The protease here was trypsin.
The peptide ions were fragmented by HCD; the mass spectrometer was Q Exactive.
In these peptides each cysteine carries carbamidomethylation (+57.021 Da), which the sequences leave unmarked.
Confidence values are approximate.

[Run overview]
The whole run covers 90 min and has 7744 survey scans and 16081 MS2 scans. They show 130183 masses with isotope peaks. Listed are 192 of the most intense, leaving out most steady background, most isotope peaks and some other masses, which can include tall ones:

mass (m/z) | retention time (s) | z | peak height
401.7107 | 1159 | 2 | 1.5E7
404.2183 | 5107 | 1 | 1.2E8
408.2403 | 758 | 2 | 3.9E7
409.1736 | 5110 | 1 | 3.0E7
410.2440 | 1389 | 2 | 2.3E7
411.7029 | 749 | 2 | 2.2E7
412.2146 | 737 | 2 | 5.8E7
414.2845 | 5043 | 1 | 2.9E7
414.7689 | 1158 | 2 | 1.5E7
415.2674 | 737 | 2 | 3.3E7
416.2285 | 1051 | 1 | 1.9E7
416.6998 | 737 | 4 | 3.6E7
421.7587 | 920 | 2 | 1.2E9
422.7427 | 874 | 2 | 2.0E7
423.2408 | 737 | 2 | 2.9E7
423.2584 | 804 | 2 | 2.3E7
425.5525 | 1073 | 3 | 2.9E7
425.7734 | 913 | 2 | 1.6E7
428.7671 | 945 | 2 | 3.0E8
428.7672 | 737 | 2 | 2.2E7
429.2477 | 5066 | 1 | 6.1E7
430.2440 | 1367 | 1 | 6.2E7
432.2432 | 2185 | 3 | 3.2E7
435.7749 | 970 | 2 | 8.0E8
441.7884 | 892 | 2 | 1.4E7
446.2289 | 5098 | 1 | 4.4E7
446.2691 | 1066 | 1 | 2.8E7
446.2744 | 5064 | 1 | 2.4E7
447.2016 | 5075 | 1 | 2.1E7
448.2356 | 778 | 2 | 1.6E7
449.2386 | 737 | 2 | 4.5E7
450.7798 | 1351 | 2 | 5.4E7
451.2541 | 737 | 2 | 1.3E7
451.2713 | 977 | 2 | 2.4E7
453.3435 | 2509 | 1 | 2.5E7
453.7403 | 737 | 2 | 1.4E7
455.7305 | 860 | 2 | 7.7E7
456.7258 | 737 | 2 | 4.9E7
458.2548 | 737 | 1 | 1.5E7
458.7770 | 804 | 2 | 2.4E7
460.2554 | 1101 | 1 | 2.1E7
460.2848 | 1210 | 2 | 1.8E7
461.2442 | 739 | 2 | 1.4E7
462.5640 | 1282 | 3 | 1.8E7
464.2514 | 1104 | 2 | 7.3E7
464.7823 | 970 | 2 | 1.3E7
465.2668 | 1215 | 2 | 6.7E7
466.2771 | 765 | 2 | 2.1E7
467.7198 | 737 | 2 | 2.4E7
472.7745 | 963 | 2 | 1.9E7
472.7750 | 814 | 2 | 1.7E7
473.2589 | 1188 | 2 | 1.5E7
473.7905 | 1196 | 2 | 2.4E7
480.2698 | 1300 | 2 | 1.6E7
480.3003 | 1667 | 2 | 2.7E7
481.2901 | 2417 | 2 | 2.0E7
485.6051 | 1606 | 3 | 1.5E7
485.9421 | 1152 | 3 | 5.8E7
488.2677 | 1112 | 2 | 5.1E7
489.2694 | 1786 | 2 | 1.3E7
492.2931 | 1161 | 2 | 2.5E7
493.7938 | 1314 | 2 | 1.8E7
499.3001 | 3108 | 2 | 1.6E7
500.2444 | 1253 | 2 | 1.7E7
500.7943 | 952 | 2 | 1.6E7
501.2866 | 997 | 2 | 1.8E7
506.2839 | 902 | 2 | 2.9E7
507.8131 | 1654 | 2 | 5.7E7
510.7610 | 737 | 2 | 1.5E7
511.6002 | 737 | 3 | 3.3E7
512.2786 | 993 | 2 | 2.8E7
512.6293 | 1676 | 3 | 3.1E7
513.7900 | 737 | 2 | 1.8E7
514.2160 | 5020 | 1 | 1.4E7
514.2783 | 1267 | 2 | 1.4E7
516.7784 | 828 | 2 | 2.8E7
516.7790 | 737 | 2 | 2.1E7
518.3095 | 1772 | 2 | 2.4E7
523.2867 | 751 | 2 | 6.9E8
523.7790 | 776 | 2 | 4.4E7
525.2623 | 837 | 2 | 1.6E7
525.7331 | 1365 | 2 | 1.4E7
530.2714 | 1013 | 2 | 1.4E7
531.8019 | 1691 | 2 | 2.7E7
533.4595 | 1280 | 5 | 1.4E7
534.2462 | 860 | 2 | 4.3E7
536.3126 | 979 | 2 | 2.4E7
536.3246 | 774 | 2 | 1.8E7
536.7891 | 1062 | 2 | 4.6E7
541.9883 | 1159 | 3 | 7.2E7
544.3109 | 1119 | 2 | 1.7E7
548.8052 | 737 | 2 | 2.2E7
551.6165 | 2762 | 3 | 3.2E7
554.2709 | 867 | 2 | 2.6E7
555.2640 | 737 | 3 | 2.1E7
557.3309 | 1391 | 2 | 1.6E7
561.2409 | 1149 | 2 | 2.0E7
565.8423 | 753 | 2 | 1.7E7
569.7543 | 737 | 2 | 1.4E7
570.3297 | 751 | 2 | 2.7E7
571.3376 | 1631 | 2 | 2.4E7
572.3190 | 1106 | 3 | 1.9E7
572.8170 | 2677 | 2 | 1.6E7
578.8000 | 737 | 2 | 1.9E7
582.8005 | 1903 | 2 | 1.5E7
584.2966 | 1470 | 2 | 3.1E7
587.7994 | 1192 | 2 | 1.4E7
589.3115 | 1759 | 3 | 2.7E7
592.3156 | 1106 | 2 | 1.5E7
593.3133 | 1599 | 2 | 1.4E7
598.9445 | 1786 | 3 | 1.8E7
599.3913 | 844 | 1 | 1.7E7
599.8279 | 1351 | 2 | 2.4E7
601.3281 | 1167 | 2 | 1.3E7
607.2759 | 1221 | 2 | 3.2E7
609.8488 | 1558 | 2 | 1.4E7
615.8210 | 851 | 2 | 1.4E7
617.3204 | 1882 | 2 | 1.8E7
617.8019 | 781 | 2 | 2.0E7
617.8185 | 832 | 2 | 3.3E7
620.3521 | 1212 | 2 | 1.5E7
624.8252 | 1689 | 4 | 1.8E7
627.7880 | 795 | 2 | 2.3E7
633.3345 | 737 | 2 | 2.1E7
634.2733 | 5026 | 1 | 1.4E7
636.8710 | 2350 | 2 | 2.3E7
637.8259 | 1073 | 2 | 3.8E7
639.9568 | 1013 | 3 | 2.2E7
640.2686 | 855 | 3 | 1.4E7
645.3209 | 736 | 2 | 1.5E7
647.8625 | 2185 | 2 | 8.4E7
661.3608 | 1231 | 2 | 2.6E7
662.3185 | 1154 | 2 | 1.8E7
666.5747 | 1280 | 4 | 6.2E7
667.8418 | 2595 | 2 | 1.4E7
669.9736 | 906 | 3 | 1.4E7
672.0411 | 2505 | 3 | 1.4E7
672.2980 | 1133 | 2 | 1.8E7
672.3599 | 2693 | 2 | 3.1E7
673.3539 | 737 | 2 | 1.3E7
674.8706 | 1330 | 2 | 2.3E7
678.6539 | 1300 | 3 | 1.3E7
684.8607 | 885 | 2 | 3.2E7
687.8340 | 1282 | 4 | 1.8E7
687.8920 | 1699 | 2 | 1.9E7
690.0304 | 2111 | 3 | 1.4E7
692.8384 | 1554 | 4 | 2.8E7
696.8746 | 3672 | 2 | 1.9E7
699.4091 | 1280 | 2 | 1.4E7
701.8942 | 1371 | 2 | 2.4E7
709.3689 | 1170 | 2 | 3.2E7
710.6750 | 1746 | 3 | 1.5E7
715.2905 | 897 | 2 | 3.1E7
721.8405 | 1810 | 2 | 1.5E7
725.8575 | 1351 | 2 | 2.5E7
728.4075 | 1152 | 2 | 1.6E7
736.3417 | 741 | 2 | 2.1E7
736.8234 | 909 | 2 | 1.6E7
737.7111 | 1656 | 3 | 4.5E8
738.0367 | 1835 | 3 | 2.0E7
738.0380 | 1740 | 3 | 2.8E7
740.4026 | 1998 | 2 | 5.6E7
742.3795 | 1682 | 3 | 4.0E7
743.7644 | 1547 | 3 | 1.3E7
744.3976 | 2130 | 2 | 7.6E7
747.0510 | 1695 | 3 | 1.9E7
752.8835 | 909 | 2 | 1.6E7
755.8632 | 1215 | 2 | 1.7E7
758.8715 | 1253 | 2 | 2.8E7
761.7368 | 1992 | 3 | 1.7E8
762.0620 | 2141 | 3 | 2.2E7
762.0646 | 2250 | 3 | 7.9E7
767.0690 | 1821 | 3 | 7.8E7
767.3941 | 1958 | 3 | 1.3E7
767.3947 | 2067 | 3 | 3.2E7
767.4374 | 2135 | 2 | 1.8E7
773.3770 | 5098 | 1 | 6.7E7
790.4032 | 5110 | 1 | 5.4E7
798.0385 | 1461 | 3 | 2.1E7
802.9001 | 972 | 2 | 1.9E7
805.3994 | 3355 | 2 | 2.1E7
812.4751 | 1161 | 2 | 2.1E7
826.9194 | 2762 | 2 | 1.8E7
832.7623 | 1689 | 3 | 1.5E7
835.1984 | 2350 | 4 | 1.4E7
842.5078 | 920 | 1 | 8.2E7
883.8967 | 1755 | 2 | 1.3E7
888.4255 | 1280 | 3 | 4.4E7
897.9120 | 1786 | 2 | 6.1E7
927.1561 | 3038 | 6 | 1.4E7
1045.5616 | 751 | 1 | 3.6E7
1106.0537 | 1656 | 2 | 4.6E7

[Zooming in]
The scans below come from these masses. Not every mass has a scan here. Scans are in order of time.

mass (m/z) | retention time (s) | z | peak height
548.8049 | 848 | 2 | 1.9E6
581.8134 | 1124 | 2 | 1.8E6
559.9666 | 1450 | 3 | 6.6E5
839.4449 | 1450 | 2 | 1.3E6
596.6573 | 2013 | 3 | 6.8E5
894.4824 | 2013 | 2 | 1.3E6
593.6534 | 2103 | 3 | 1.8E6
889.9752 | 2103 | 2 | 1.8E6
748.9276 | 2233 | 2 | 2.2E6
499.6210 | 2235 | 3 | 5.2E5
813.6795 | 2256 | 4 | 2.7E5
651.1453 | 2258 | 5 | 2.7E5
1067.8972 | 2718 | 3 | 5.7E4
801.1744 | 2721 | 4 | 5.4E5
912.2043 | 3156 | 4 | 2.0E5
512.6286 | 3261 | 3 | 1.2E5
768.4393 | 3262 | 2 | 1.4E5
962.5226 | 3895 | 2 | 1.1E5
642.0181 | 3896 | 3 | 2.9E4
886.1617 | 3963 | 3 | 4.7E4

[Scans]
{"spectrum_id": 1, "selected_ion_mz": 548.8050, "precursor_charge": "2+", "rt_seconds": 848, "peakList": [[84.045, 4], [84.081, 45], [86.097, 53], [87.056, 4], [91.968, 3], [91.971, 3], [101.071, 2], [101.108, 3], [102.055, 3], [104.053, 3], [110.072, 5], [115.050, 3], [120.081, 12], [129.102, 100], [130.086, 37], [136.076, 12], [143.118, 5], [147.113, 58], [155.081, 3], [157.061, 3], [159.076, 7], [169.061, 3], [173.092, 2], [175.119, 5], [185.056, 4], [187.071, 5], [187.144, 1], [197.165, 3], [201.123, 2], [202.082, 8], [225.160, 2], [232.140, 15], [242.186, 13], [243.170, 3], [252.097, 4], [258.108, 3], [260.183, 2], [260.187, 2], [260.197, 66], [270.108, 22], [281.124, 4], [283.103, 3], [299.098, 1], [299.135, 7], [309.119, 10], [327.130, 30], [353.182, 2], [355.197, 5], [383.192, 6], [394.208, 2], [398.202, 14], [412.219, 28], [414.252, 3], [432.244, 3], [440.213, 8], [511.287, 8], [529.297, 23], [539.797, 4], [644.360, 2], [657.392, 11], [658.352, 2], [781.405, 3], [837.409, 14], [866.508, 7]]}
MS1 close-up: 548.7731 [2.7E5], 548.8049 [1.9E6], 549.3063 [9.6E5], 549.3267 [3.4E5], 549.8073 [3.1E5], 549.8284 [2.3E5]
Top candidate: [Gln->pyro-Glu]-QGTGIKPGDLK (very strong)
Ion assignments: 147.113 (y_1); 260.197 (y_2); 432.244 (y_4); 529.297 (y_5); 657.392 (y_6); 414.252 (y_8 2+); 169.061 (b_2); 270.108 (b_3); 327.130 (b_4); 440.213 (b_5); 837.409 (b_9); 129.102 (y_1-H2O); 130.086 (y_1-NH3); 242.186 (y_2-H2O); 243.170 (y_2-NH3); 511.287 (y_5-H2O); 252.097 (b_3-H2O); 309.119 (b_4-H2O); 353.182 (b_8-NH3 2+); 84.045 (a_1); 299.135 (a_4); 412.219 (a_5); 539.797 (precursor-H2O 2+); 155.081 (int. PG); 159.076 (int. GT); 383.192 (int. PGDL); 398.202 (int. KPGD); 84.081 (immonium K-NH3); 86.097 (immonium L/I); 101.071 (immonium Q); 101.108 (immonium K)

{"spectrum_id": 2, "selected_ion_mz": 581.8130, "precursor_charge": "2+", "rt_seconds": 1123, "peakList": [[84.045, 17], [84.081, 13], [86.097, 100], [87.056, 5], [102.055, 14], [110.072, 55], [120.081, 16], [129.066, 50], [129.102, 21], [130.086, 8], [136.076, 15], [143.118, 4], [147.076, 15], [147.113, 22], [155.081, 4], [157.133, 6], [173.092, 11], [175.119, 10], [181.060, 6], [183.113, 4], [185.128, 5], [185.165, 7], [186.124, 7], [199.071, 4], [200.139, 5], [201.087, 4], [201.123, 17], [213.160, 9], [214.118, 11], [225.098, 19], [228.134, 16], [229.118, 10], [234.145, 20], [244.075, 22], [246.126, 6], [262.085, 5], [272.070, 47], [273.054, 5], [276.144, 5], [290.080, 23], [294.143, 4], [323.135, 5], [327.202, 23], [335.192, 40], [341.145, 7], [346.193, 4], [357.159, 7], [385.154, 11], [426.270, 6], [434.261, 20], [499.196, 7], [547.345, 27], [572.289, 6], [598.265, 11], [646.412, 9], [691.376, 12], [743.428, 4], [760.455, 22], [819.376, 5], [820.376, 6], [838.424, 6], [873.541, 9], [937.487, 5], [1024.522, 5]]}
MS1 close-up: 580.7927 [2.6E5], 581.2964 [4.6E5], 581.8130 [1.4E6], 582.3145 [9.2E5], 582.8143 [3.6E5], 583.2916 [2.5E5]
Top candidate: ECINVLVTSK (very strong)
Ion assignments: 147.113 (y_1); 234.145 (y_2); 335.192 (y_3); 434.261 (y_4); 547.345 (y_5); 646.412 (y_6); 760.455 (y_7); 873.541 (y_8); 290.080 (b_2); 129.102 (y_1-H2O); 130.086 (y_1-NH3); 743.428 (y_7-NH3); 272.070 (b_2-H2O); 385.154 (b_3-H2O); 499.196 (b_4-H2O); 598.265 (b_5-H2O); 102.055 (a_1); 262.085 (a_2); 183.113 (int. VT-H2O); 185.165 (int. VL-CO); 186.124 (int. NV-CO); 200.139 (int. IN-CO); 201.123 (int. VT); 213.160 (int. VL); 214.118 (int. NV); 228.134 (int. IN); 327.202 (int. INV); 426.270 (int. NVLV); 84.045 (immonium E-H2O); 84.081 (immonium K-NH3); 86.097 (immonium L/I); 87.056 (immonium N)

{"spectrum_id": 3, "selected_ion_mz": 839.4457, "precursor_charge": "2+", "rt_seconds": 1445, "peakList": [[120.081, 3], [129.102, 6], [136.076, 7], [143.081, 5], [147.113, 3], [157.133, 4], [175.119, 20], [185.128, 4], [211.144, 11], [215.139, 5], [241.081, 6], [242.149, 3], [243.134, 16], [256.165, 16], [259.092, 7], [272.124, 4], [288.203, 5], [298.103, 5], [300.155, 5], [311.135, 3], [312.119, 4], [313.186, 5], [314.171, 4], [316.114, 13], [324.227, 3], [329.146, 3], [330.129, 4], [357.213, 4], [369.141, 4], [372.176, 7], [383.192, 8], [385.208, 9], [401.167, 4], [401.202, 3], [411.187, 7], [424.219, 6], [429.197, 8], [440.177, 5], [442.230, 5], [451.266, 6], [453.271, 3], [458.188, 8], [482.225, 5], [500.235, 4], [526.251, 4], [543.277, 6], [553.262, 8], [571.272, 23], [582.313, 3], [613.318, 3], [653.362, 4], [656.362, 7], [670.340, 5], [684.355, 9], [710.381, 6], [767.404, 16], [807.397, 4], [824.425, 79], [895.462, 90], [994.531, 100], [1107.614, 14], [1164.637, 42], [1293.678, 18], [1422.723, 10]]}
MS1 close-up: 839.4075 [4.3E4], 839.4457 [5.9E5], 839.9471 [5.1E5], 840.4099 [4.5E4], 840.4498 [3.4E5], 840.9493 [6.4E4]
Top candidate: AAIEEGIVAGGGTTYIR (very strong)
Ion assignments: 175.119 (y_1); 288.203 (y_2); 451.266 (y_3); 653.362 (y_5); 710.381 (y_6); 767.404 (y_7); 824.425 (y_8); 895.462 (y_9); 994.531 (y_10); 1107.614 (y_11); 1164.637 (y_12); 1293.678 (y_13); 1422.723 (y_14); 143.081 (b_2); 256.165 (b_3); 385.208 (b_4); 571.272 (b_6); 684.355 (b_7); 807.397 (y_8-NH3); 553.262 (b_6-H2O); 357.213 (a_4); 543.277 (a_6); 656.362 (a_7); 157.133 (int. AI-CO); 185.128 (int. AI); 215.139 (int. IE-CO); 241.081 (int. EE-H2O); 243.134 (int. IE); 259.092 (int. EE); 298.103 (int. EEG-H2O); 300.155 (int. EGI); 314.171 (int. AIE); 316.114 (int. EEG); 372.176 (int. IEE); 429.197 (int. IEEG); 136.076 (immonium Y)

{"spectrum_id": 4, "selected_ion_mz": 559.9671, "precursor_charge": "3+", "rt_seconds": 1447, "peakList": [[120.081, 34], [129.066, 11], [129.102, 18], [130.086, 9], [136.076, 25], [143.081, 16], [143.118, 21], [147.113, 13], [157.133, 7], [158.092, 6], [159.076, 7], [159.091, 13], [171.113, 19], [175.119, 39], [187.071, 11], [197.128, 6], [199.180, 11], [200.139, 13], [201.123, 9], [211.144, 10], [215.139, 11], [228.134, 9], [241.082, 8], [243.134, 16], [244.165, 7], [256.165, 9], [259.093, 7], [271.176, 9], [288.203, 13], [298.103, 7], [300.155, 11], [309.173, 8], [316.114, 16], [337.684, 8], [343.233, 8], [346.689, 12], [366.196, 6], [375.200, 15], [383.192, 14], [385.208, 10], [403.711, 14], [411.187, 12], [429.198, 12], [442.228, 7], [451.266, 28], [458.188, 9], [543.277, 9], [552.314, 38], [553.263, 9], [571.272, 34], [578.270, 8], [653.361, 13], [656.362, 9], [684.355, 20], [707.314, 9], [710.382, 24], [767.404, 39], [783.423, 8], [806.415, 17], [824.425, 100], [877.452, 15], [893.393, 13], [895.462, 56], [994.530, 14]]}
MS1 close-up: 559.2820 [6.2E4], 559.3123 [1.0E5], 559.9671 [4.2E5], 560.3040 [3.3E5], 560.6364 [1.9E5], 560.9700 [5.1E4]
The same neutral mass as scan 3, in a different charge state and at about the same time. The peaks in common include that scan's y_2, y_3, y_5, y_6, y_7, y_8, y_9 and y_10.
Top candidate: AAIEEGIVAGGGTTYIR (very strong)
Ion assignments: 175.119 (y_1); 288.203 (y_2); 451.266 (y_3); 552.314 (y_4); 653.361 (y_5); 710.382 (y_6); 767.404 (y_7); 824.425 (y_8); 895.462 (y_9); 994.530 (y_10); 143.081 (b_2); 256.165 (b_3); 385.208 (b_4); 571.272 (b_6); 684.355 (b_7); 783.423 (b_8); 158.092 (y_1-NH3); 271.176 (y_2-NH3); 346.689 (y_6-H2O 2+); 375.200 (y_7-H2O 2+); 806.415 (y_8-H2O); 403.711 (y_8-H2O 2+); 877.452 (y_9-H2O); 553.263 (b_6-H2O); 543.277 (a_6); 656.362 (a_7); 129.066 (int. AG); 143.118 (int. GI-CO); 159.076 (int. GT); 171.113 (int. GI); 187.071 (int. EG); 215.139 (int. IE-CO); 228.134 (int. VAG); 241.082 (int. EE-H2O); 243.134 (int. IE); 259.093 (int. EE); 298.103 (int. EEG-H2O); 300.155 (int. EGI); 316.114 (int. EEG); 429.198 (int. IEEG); 136.076 (immonium Y)

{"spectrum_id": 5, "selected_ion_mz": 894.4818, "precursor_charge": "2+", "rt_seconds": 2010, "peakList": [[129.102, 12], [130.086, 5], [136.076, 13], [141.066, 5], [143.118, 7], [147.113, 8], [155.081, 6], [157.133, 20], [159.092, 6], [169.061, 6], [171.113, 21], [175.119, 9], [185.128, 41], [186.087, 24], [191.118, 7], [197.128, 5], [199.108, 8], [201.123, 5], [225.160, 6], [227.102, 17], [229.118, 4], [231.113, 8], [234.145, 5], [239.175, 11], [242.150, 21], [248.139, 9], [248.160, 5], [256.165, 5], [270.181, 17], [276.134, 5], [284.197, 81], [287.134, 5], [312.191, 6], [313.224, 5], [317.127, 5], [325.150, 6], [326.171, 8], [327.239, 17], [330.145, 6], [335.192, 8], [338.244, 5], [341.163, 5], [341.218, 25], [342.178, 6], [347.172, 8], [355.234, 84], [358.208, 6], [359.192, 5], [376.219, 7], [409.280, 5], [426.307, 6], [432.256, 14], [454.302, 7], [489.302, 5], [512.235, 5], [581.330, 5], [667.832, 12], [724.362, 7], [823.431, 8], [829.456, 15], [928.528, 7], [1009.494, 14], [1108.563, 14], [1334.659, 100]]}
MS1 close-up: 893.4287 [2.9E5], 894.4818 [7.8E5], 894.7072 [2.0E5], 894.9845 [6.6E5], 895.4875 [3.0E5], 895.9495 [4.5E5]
Top candidate: AIVAVPEVGEVYEGTVR (very strong)
Ion assignments: 175.119 (y_1); 432.256 (y_4); 724.362 (y_6); 823.431 (y_7); 1009.494 (y_9); 1108.563 (y_10); 1334.659 (y_12); 667.832 (y_12 2+); 185.128 (b_2); 284.197 (b_3); 355.234 (b_4); 454.302 (b_5); 358.208 (y_3-NH3); 157.133 (a_2); 327.239 (a_4); 426.307 (a_5); 143.118 (int. VA-CO); 171.113 (int. VA); 197.128 (int. VP); 199.108 (int. PE-CO); 201.123 (int. TV); 227.102 (int. PE); 229.118 (int. EV); 270.181 (int. VAV); 326.171 (int. VPE); 512.235 (int. PEVGE); 136.076 (immonium Y)

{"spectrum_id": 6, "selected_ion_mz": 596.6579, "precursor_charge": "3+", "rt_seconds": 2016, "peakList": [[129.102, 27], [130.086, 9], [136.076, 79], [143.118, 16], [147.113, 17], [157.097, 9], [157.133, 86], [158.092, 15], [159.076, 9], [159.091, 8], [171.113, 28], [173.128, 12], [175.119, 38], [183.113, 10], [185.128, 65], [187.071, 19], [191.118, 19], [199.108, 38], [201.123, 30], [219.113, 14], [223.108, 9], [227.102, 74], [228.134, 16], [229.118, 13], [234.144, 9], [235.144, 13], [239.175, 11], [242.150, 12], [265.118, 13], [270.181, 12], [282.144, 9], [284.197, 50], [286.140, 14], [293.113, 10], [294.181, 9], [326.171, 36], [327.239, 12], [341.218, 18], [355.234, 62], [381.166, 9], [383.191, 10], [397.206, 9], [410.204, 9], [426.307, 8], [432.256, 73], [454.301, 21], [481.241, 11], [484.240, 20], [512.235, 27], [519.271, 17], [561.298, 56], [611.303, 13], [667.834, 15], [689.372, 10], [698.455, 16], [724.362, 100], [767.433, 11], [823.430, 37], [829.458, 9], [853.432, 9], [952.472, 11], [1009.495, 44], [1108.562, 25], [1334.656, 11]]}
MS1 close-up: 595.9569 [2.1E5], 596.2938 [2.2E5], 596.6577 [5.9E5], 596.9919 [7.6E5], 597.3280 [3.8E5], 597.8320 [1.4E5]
Same neutral mass as scan 5, in a different charge state and at about the same time. Shared peaks include scan 5's y_1, y_4, y_6, y_7, y_9, y_10, y_12 and y_12 2+.
Top candidate: AIVAVPEVGEVYEGTVR (very strong)
Ion assignments: 175.119 (y_1); 432.256 (y_4); 561.298 (y_5); 724.362 (y_6); 823.430 (y_7); 952.472 (y_8); 1009.495 (y_9); 1108.562 (y_10); 1334.656 (y_12); 667.834 (y_12 2+); 185.128 (b_2); 284.197 (b_3); 355.234 (b_4); 454.301 (b_5); 158.092 (y_1-NH3); 157.133 (a_2); 327.239 (a_4); 426.307 (a_5); 129.102 (int. VG-CO); 143.118 (int. VA-CO); 157.097 (int. VG); 159.076 (int. GT); 171.113 (int. VA); 173.128 (int. TV-CO); 183.113 (int. TV-H2O); 187.071 (int. GE); 199.108 (int. PE-CO); 201.123 (int. TV); 227.102 (int. PE); 229.118 (int. EV); 265.118 (int. YE-CO); 270.181 (int. VAV); 286.140 (int. EVG); 293.113 (int. YE); 326.171 (int. VPE); 383.191 (int. PEVG); 397.206 (int. AVPE); 512.235 (int. PEVGE); 611.303 (int. PEVGEV); 136.076 (immonium Y)

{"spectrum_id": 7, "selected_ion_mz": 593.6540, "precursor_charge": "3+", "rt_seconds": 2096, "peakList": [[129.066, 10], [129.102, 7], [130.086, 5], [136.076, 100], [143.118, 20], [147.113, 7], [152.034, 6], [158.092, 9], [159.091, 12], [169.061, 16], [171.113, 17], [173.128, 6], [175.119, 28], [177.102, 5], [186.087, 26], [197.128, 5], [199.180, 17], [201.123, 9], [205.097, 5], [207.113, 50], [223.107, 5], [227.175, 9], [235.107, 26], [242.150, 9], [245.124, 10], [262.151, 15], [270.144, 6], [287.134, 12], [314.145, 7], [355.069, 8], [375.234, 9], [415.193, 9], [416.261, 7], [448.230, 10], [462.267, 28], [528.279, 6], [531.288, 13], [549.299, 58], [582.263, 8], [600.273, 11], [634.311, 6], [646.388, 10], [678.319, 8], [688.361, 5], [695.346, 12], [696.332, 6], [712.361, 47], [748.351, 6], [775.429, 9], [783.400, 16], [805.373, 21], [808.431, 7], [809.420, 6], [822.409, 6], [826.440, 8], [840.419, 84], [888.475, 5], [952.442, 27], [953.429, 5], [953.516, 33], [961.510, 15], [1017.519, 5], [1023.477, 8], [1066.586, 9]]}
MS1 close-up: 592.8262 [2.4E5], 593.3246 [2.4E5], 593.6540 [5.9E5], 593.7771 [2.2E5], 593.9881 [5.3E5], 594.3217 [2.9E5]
Top candidate: GQTGQQLLLGAYSSLSR (very strong)
Ion assignments: 175.119 (y_1); 262.151 (y_2); 375.234 (y_3); 462.267 (y_4); 549.299 (y_5); 712.361 (y_6); 783.400 (y_7); 840.419 (y_8); 1066.586 (y_10); 186.087 (b_2); 287.134 (b_3); 600.273 (b_6); 826.440 (b_8); 245.124 (y_2-NH3); 531.288 (y_5-H2O); 822.409 (y_8-H2O); 169.061 (b_2-NH3); 582.263 (b_6-H2O); 695.346 (b_7-H2O); 696.332 (b_7-NH3); 808.431 (b_8-H2O); 809.420 (b_8-NH3); 158.092 (a_2); 129.066 (int. GA); 143.118 (int. LG-CO); 171.113 (int. LG); 173.128 (int. SL-CO); 199.180 (int. LL-CO); 201.123 (int. SL); 207.113 (int. AY-CO); 227.175 (int. LL); 235.107 (int. AY); 242.150 (int. QL); 314.145 (int. GQQ); 415.193 (int. QTGQ); 136.076 (immonium Y)

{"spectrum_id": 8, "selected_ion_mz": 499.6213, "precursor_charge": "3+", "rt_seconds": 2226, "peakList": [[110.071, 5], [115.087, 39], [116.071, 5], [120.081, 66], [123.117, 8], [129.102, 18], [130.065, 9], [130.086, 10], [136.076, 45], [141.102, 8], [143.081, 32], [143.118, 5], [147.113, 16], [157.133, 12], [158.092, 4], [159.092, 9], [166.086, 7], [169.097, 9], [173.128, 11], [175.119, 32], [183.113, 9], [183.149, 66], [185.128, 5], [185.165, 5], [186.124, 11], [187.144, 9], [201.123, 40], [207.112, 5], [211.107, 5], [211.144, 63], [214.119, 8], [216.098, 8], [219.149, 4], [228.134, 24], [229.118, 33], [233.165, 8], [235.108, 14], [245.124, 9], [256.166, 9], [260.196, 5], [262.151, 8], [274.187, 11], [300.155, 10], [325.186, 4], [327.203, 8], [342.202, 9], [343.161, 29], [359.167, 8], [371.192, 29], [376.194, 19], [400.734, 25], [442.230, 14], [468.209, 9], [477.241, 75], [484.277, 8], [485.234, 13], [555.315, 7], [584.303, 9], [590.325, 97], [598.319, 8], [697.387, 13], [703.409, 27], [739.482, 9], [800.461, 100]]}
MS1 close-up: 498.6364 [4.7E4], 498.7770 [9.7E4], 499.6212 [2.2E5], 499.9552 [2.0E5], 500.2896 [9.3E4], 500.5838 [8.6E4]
Top candidate: AAIDLNVPLITNSR (very strong)
Ion assignments: 175.119 (y_1); 262.151 (y_2); 376.194 (y_3); 477.241 (y_4); 590.325 (y_5); 703.409 (y_6); 800.461 (y_7); 400.734 (y_7 2+); 143.081 (b_2); 256.166 (b_3); 371.192 (b_4); 484.277 (b_5); 598.319 (b_6); 697.387 (b_7); 158.092 (y_1-NH3); 245.124 (y_2-NH3); 359.167 (y_3-NH3); 555.315 (y_10-NH3 2+); 115.087 (a_2); 157.133 (int. AI-CO); 183.149 (int. PL-CO); 185.128 (int. AI); 186.124 (int. NV-CO); 201.123 (int. ID-CO); 211.144 (int. PL); 214.119 (int. NV); 216.098 (int. TN); 228.134 (int. LN); 229.118 (int. ID); 300.155 (int. AID); 327.203 (int. LNV); 342.202 (int. IDL); 343.161 (int. DLN); 442.230 (int. DLNV)

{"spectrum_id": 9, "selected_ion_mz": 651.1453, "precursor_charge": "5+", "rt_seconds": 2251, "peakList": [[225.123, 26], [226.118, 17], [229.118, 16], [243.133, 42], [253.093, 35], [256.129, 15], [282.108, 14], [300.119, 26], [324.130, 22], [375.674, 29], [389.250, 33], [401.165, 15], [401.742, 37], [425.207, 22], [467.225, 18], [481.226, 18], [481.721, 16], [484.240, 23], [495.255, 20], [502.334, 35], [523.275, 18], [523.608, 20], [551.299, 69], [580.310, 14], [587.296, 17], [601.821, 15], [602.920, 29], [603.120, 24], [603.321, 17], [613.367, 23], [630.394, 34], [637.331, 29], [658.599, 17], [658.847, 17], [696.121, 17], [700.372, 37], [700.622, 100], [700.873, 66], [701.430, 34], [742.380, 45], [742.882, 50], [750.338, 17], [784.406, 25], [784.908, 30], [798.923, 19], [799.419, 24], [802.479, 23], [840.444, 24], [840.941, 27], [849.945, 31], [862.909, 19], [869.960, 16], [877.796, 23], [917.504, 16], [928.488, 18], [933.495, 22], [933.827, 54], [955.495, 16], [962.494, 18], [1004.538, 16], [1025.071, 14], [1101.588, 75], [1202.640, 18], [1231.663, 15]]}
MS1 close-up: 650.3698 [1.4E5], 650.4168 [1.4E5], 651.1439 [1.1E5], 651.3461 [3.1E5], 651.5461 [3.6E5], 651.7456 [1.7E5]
Top candidate: ELPNPASIDHEVIVVAHDLTPSDTAQLNKK (strong)
Ion assignments: 389.250 (y_3); 502.334 (y_4); 630.394 (y_5); 701.430 (y_6); 802.479 (y_7); 401.742 (y_7 2+); 917.504 (y_8); 1004.538 (y_9); 1101.588 (y_10); 551.299 (y_10 2+); 1202.640 (y_11); 601.821 (y_11 2+); 784.406 (y_14 2+); 523.275 (y_14 3+); 1025.071 (y_19 2+); 933.495 (y_26 3+); 243.133 (b_2); 613.367 (y_5-NH3); 225.123 (b_2-H2O); 798.923 (b_15-NH3 2+); 256.129 (int. PAS); 282.108 (int. PSD-H2O); 300.119 (int. PSD); 324.130 (int. AHD); 401.165 (int. TPSD); 467.225 (int. HDLT); 484.240 (int. PASID); 580.310 (int. PNPASI); 523.608 (y_14 3+ iso1); 784.908 (y_14 2+ iso1); 799.419 (b_15-NH3 2+ iso1); 933.827 (y_26 3+ iso1)

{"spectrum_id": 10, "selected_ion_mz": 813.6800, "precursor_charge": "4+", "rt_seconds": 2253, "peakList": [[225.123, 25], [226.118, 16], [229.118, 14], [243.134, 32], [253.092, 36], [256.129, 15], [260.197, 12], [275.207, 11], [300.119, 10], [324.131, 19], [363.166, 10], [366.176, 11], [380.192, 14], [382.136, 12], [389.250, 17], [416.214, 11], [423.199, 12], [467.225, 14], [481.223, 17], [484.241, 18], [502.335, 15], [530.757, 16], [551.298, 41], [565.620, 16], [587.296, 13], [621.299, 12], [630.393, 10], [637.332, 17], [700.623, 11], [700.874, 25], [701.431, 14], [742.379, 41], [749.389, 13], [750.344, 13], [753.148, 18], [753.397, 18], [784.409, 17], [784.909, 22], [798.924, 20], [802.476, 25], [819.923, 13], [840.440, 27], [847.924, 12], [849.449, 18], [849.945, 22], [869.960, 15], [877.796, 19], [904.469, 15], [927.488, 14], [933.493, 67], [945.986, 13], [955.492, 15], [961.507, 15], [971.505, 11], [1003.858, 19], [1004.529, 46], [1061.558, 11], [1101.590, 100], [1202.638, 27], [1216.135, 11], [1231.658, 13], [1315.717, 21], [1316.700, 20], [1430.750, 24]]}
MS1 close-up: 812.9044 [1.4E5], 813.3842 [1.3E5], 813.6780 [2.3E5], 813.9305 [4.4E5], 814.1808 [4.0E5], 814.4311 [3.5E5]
Same neutral mass as scan 9, in a different charge state and at about the same time. Recurring here: that scan's y_6, y_7, y_9, y_10, y_10 2+, y_11, y_14 2+ and y_26 3+.
Top candidate: ELPNPASIDHEVIVVAHDLTPSDTAQLNKK (very strong)
Ion assignments: 275.207 (y_2); 389.250 (y_3); 502.335 (y_4); 630.393 (y_5); 701.431 (y_6); 802.476 (y_7); 1004.529 (y_9); 1101.590 (y_10); 551.298 (y_10 2+); 1202.638 (y_11); 1315.717 (y_12); 1430.750 (y_13); 784.409 (y_14 2+); 819.923 (y_15 2+); 933.493 (y_26 3+); 971.505 (y_27 3+); 1003.858 (y_28 3+); 753.148 (y_28 4+); 243.134 (b_2); 225.123 (b_2-H2O); 749.389 (b_14-NH3 2+); 798.924 (b_15-NH3 2+); 229.118 (int. ID); 253.092 (int. DH); 256.129 (int. PAS); 300.119 (int. PSD); 324.131 (int. AHD); 366.176 (int. IDH); 380.192 (int. PNPA); 382.136 (int. DHE); 423.199 (int. VAHD); 467.225 (int. HDLT); 484.241 (int. PASID); 621.299 (int. PASIDH); 753.397 (y_28 4+ iso1); 784.909 (y_14 2+ iso1)

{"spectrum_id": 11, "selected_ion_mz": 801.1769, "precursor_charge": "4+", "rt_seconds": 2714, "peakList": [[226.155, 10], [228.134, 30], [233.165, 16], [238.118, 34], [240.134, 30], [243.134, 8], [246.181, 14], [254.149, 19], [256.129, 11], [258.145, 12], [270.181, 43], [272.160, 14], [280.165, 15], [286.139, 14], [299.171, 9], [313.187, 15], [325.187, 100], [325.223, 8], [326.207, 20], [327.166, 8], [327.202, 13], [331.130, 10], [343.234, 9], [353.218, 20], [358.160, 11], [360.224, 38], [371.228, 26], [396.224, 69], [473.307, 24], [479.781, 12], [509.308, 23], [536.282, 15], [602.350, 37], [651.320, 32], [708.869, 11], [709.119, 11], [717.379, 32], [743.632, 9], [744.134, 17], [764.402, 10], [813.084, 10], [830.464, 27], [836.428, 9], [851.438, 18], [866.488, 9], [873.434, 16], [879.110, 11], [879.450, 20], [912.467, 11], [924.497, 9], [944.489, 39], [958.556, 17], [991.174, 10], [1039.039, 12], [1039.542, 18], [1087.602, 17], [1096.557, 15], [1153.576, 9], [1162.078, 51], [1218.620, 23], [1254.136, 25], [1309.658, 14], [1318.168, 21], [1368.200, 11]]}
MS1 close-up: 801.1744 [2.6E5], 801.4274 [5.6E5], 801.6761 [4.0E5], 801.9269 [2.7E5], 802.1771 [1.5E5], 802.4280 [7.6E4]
Top candidate: VLGTPVQAIMDTEDRELFVEKLDEINVK (very strong)
Ion assignments: 246.181 (y_2); 360.224 (y_3); 473.307 (y_4); 602.350 (y_5); 717.379 (y_6); 830.464 (y_7); 958.556 (y_8); 479.781 (y_8 2+); 1087.602 (y_9); 396.224 (y_10 3+); 866.488 (y_14 2+); 1039.039 (y_17 2+); 1096.557 (y_18 2+); 1162.078 (y_19 2+); 1218.620 (y_20 2+); 1254.136 (y_21 2+); 836.428 (y_21 3+); 1318.168 (y_22 2+); 879.110 (y_22 3+); 944.489 (y_24 3+); 270.181 (b_3); 371.228 (b_4); 1309.658 (y_22-NH3 2+); 353.218 (b_4-H2O); 343.234 (a_4); 228.134 (int. VQ); 238.118 (int. GTP-H2O); 240.134 (int. EK-H2O); 243.134 (int. EL); 254.149 (int. LGT-H2O); 256.129 (int. GTP); 258.145 (int. EK); 272.160 (int. LGT); 299.171 (int. VQA); 313.187 (int. QAI); 325.187 (int. PVQ); 327.202 (int. INV); 358.160 (int. LDE); 509.308 (int. PVQAI); 879.450 (y_22 3+ iso1); 1039.542 (y_17 2+ iso1)

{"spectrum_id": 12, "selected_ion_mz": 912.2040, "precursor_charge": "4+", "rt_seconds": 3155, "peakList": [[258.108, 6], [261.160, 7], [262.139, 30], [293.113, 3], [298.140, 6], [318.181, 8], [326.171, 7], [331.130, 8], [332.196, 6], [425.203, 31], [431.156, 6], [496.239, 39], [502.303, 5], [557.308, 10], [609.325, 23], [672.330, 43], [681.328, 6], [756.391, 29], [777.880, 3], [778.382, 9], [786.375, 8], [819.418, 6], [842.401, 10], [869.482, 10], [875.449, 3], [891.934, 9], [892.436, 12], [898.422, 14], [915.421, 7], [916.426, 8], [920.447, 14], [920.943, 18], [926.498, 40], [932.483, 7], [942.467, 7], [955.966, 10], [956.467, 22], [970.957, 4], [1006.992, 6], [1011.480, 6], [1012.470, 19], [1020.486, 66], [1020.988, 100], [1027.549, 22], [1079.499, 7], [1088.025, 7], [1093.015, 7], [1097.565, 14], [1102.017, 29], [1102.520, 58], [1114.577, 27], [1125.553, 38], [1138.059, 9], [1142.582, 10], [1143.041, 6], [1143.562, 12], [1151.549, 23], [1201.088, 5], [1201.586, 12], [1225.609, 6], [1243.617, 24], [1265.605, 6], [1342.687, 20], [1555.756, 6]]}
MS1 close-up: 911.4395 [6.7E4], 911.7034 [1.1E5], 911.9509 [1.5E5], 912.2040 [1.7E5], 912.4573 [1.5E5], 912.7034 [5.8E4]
Top candidate: unidentified

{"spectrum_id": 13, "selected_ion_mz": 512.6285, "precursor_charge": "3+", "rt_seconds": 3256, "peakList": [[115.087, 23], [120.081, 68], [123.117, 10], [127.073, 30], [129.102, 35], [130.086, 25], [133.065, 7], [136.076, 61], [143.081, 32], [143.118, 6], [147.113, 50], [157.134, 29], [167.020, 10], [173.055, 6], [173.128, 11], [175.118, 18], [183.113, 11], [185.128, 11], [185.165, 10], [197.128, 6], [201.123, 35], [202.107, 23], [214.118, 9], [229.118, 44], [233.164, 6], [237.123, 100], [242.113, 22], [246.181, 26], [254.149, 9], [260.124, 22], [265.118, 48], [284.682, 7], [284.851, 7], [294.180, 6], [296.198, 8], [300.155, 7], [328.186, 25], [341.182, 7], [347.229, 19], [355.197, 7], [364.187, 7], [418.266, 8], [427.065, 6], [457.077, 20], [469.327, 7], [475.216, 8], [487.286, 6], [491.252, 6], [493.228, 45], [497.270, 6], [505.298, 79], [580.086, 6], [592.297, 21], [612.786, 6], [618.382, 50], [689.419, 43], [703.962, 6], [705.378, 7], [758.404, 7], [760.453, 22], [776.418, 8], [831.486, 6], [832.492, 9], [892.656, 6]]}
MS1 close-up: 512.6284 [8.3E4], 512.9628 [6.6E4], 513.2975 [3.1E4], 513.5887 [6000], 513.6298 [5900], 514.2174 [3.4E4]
Top candidate: TYVEVLAAALSATVK (very strong)
Ion assignments: 147.113 (y_1); 246.181 (y_2); 347.229 (y_3); 418.266 (y_4); 505.298 (y_5); 618.382 (y_6); 689.419 (y_7); 760.453 (y_8); 831.486 (y_9); 265.118 (b_2); 364.187 (b_3); 493.228 (b_4); 592.297 (b_5); 705.378 (b_6); 776.418 (b_7); 129.102 (y_1-H2O); 130.086 (y_1-NH3); 201.123 (y_4-NH3 2+); 487.286 (y_5-H2O); 475.216 (b_4-H2O); 758.404 (b_7-H2O); 237.123 (a_2); 115.087 (int. AA-CO); 143.081 (int. AA); 157.134 (int. LA-CO); 185.128 (int. LA); 214.118 (int. AAA); 229.118 (int. VE); 242.113 (int. SAT-H2O); 260.124 (int. SAT); 328.186 (int. VEV); 491.252 (int. YVEV); 136.076 (immonium Y)

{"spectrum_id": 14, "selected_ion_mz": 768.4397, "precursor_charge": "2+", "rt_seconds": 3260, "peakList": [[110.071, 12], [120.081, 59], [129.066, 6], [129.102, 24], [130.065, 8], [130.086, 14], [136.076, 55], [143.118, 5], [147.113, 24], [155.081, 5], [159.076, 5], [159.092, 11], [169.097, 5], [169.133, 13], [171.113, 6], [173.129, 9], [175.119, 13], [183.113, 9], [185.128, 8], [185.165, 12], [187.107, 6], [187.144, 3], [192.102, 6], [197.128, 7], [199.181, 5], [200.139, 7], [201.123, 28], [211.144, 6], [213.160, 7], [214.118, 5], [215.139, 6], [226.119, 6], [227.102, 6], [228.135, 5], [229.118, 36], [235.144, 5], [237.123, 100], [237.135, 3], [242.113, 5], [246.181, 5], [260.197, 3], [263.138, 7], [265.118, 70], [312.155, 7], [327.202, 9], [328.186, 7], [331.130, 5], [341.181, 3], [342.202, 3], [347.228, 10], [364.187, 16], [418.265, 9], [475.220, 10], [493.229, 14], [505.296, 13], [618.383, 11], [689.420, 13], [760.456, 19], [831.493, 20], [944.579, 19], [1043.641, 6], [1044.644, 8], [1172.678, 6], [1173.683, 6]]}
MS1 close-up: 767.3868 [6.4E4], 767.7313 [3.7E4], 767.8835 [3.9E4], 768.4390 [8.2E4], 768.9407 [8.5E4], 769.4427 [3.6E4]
The same neutral mass as scan 13, at another charge and at about the same time. The peaks in common include that scan's y_2, y_3, y_4, y_5, y_6, y_7, y_8 and y_9.
Top candidate: TYVEVLAAALSATVK (very strong)
Ion assignments: 147.113 (y_1); 246.181 (y_2); 347.228 (y_3); 418.265 (y_4); 505.296 (y_5); 618.383 (y_6); 689.420 (y_7); 760.456 (y_8); 831.493 (y_9); 944.579 (y_10); 1043.641 (y_11); 1172.678 (y_12); 265.118 (b_2); 364.187 (b_3); 493.229 (b_4); 129.102 (y_1-H2O); 130.086 (y_1-NH3); 475.220 (b_4-H2O); 237.123 (a_2); 159.076 (int. SA); 173.129 (int. LS-CO); 183.113 (int. LS-H2O); 185.128 (int. LA); 185.165 (int. VL-CO); 201.123 (int. LS); 213.160 (int. VL); 214.118 (int. AAA); 229.118 (int. VE); 235.144 (int. YV-CO); 263.138 (int. YV); 327.202 (int. LAAA); 328.186 (int. VEV); 342.202 (int. EVL); 136.076 (immonium Y); 1044.644 (y_11 iso1); 1173.683 (y_12 iso1)

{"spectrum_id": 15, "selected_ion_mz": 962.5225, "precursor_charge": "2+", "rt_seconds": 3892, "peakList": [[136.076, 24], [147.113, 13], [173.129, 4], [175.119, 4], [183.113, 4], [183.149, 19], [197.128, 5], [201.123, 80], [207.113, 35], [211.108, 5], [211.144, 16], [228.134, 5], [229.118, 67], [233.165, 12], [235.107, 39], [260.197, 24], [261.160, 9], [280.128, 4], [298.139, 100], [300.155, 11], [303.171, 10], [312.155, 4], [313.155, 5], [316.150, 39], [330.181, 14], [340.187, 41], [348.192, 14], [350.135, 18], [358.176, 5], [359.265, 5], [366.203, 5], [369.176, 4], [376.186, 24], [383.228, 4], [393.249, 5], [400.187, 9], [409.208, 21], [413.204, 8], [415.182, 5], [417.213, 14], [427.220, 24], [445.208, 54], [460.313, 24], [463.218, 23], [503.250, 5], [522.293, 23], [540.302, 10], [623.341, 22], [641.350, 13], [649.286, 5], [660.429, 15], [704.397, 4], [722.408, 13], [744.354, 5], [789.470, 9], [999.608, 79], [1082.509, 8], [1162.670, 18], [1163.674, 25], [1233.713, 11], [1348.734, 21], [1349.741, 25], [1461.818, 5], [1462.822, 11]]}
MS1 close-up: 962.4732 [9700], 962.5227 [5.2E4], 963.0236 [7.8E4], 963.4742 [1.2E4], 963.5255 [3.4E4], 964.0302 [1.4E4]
Top candidate: DLSFLDAYPIESITVLK (very strong)
Ion assignments: 147.113 (y_1); 260.197 (y_2); 359.265 (y_3); 460.313 (y_4); 660.429 (y_6); 789.470 (y_7); 999.608 (y_9); 1162.670 (y_10); 1233.713 (y_11); 1348.734 (y_12); 1461.818 (y_13); 229.118 (b_2); 316.150 (b_3); 463.218 (b_4); 722.408 (y_13-H2O 2+); 211.108 (b_2-H2O); 298.139 (b_3-H2O); 445.208 (b_4-H2O); 744.354 (b_7-H2O); 201.123 (a_2); 183.149 (int. PI-CO); 207.113 (int. SF-CO); 211.144 (int. PI); 233.165 (int. FL-CO); 235.107 (int. SF); 261.160 (int. FL); 300.155 (int. LDA); 330.181 (int. LSF-H2O); 340.187 (int. PIE); 348.192 (int. LSF); 350.135 (int. DAY); 376.186 (int. FLD); 427.220 (int. PIES); 503.250 (int. YPIE); 540.302 (int. PIESI); 641.350 (int. PIESIT); 136.076 (immonium Y); 1163.674 (y_10 iso1); 1349.741 (y_12 iso1)

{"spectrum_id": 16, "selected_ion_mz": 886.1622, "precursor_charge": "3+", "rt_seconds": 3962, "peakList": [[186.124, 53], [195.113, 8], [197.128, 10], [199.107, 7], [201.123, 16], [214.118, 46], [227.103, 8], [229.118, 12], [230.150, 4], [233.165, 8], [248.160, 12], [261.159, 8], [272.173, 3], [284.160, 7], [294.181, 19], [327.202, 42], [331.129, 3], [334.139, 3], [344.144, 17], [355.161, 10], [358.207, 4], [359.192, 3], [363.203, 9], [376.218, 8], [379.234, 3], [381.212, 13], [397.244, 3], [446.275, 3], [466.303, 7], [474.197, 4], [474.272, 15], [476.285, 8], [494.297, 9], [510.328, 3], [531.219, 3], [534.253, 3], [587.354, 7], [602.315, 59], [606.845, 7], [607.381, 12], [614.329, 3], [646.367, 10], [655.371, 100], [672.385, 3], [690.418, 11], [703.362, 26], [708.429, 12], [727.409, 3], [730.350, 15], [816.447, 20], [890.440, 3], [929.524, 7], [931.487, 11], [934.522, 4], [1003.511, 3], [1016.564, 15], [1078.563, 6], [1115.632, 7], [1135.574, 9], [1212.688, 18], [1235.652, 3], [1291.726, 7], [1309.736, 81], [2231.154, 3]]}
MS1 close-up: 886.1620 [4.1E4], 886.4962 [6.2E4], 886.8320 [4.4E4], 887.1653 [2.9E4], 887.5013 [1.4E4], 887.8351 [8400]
Top candidate: NVIFLSADAFGVLPPVSILTPEQTK (very strong)
Ion assignments: 248.160 (y_2); 376.218 (y_3); 602.315 (y_5); 703.362 (y_6); 816.447 (y_7); 929.524 (y_8); 1016.564 (y_9); 1115.632 (y_10); 1212.688 (y_11); 606.845 (y_11 2+); 1309.736 (y_12); 655.371 (y_12 2+); 214.118 (b_2); 327.202 (b_3); 474.272 (b_4); 587.354 (b_5); 931.487 (b_9); 1078.563 (b_10); 1135.574 (b_11); 230.150 (y_2-H2O); 358.207 (y_3-H2O); 359.192 (y_3-NH3); 1291.726 (y_12-H2O); 646.367 (y_12-H2O 2+); 727.409 (b_7-H2O); 186.124 (a_2); 446.275 (a_4); 195.113 (int. PP); 197.128 (int. PV); 199.107 (int. TP); 201.123 (int. LS); 227.103 (int. PE); 233.165 (int. IF-CO); 261.159 (int. IF); 284.160 (int. PVS); 294.181 (int. PPV); 334.139 (int. DAF); 355.161 (int. PEQ); 381.212 (int. PPVS); 397.244 (int. PVSI); 494.297 (int. PPVSI); 510.328 (int. PVSIL); 607.381 (int. PPVSIL)

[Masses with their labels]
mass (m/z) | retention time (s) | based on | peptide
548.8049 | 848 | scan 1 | [Gln->pyro-Glu]-QGTGIKPGDLK
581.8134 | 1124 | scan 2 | ECINVLVTSK
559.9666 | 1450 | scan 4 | AAIEEGIVAGGGTTYIR
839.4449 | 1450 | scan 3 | AAIEEGIVAGGGTTYIR
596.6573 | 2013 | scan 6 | AIVAVPEVGEVYEGTVR
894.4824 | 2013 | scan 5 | AIVAVPEVGEVYEGTVR
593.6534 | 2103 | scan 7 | GQTGQQLLLGAYSSLSR
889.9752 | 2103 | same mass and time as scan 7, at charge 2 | GQTGQQLLLGAYSSLSR
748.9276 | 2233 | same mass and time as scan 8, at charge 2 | AAIDLNVPLITNSR
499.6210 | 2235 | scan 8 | AAIDLNVPLITNSR
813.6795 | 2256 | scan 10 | ELPNPASIDHEVIVVAHDLTPSDTAQLNKK
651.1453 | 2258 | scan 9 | ELPNPASIDHEVIVVAHDLTPSDTAQLNKK
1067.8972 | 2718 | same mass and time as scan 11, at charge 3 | VLGTPVQAIMDTEDRELFVEKLDEINVK
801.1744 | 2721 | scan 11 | VLGTPVQAIMDTEDRELFVEKLDEINVK
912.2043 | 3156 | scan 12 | unassigned
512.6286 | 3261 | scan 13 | TYVEVLAAALSATVK
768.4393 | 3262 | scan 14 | TYVEVLAAALSATVK
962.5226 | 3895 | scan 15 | DLSFLDAYPIESITVLK
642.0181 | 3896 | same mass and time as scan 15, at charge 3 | DLSFLDAYPIESITVLK
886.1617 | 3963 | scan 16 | NVIFLSADAFGVLPPVSILTPEQTK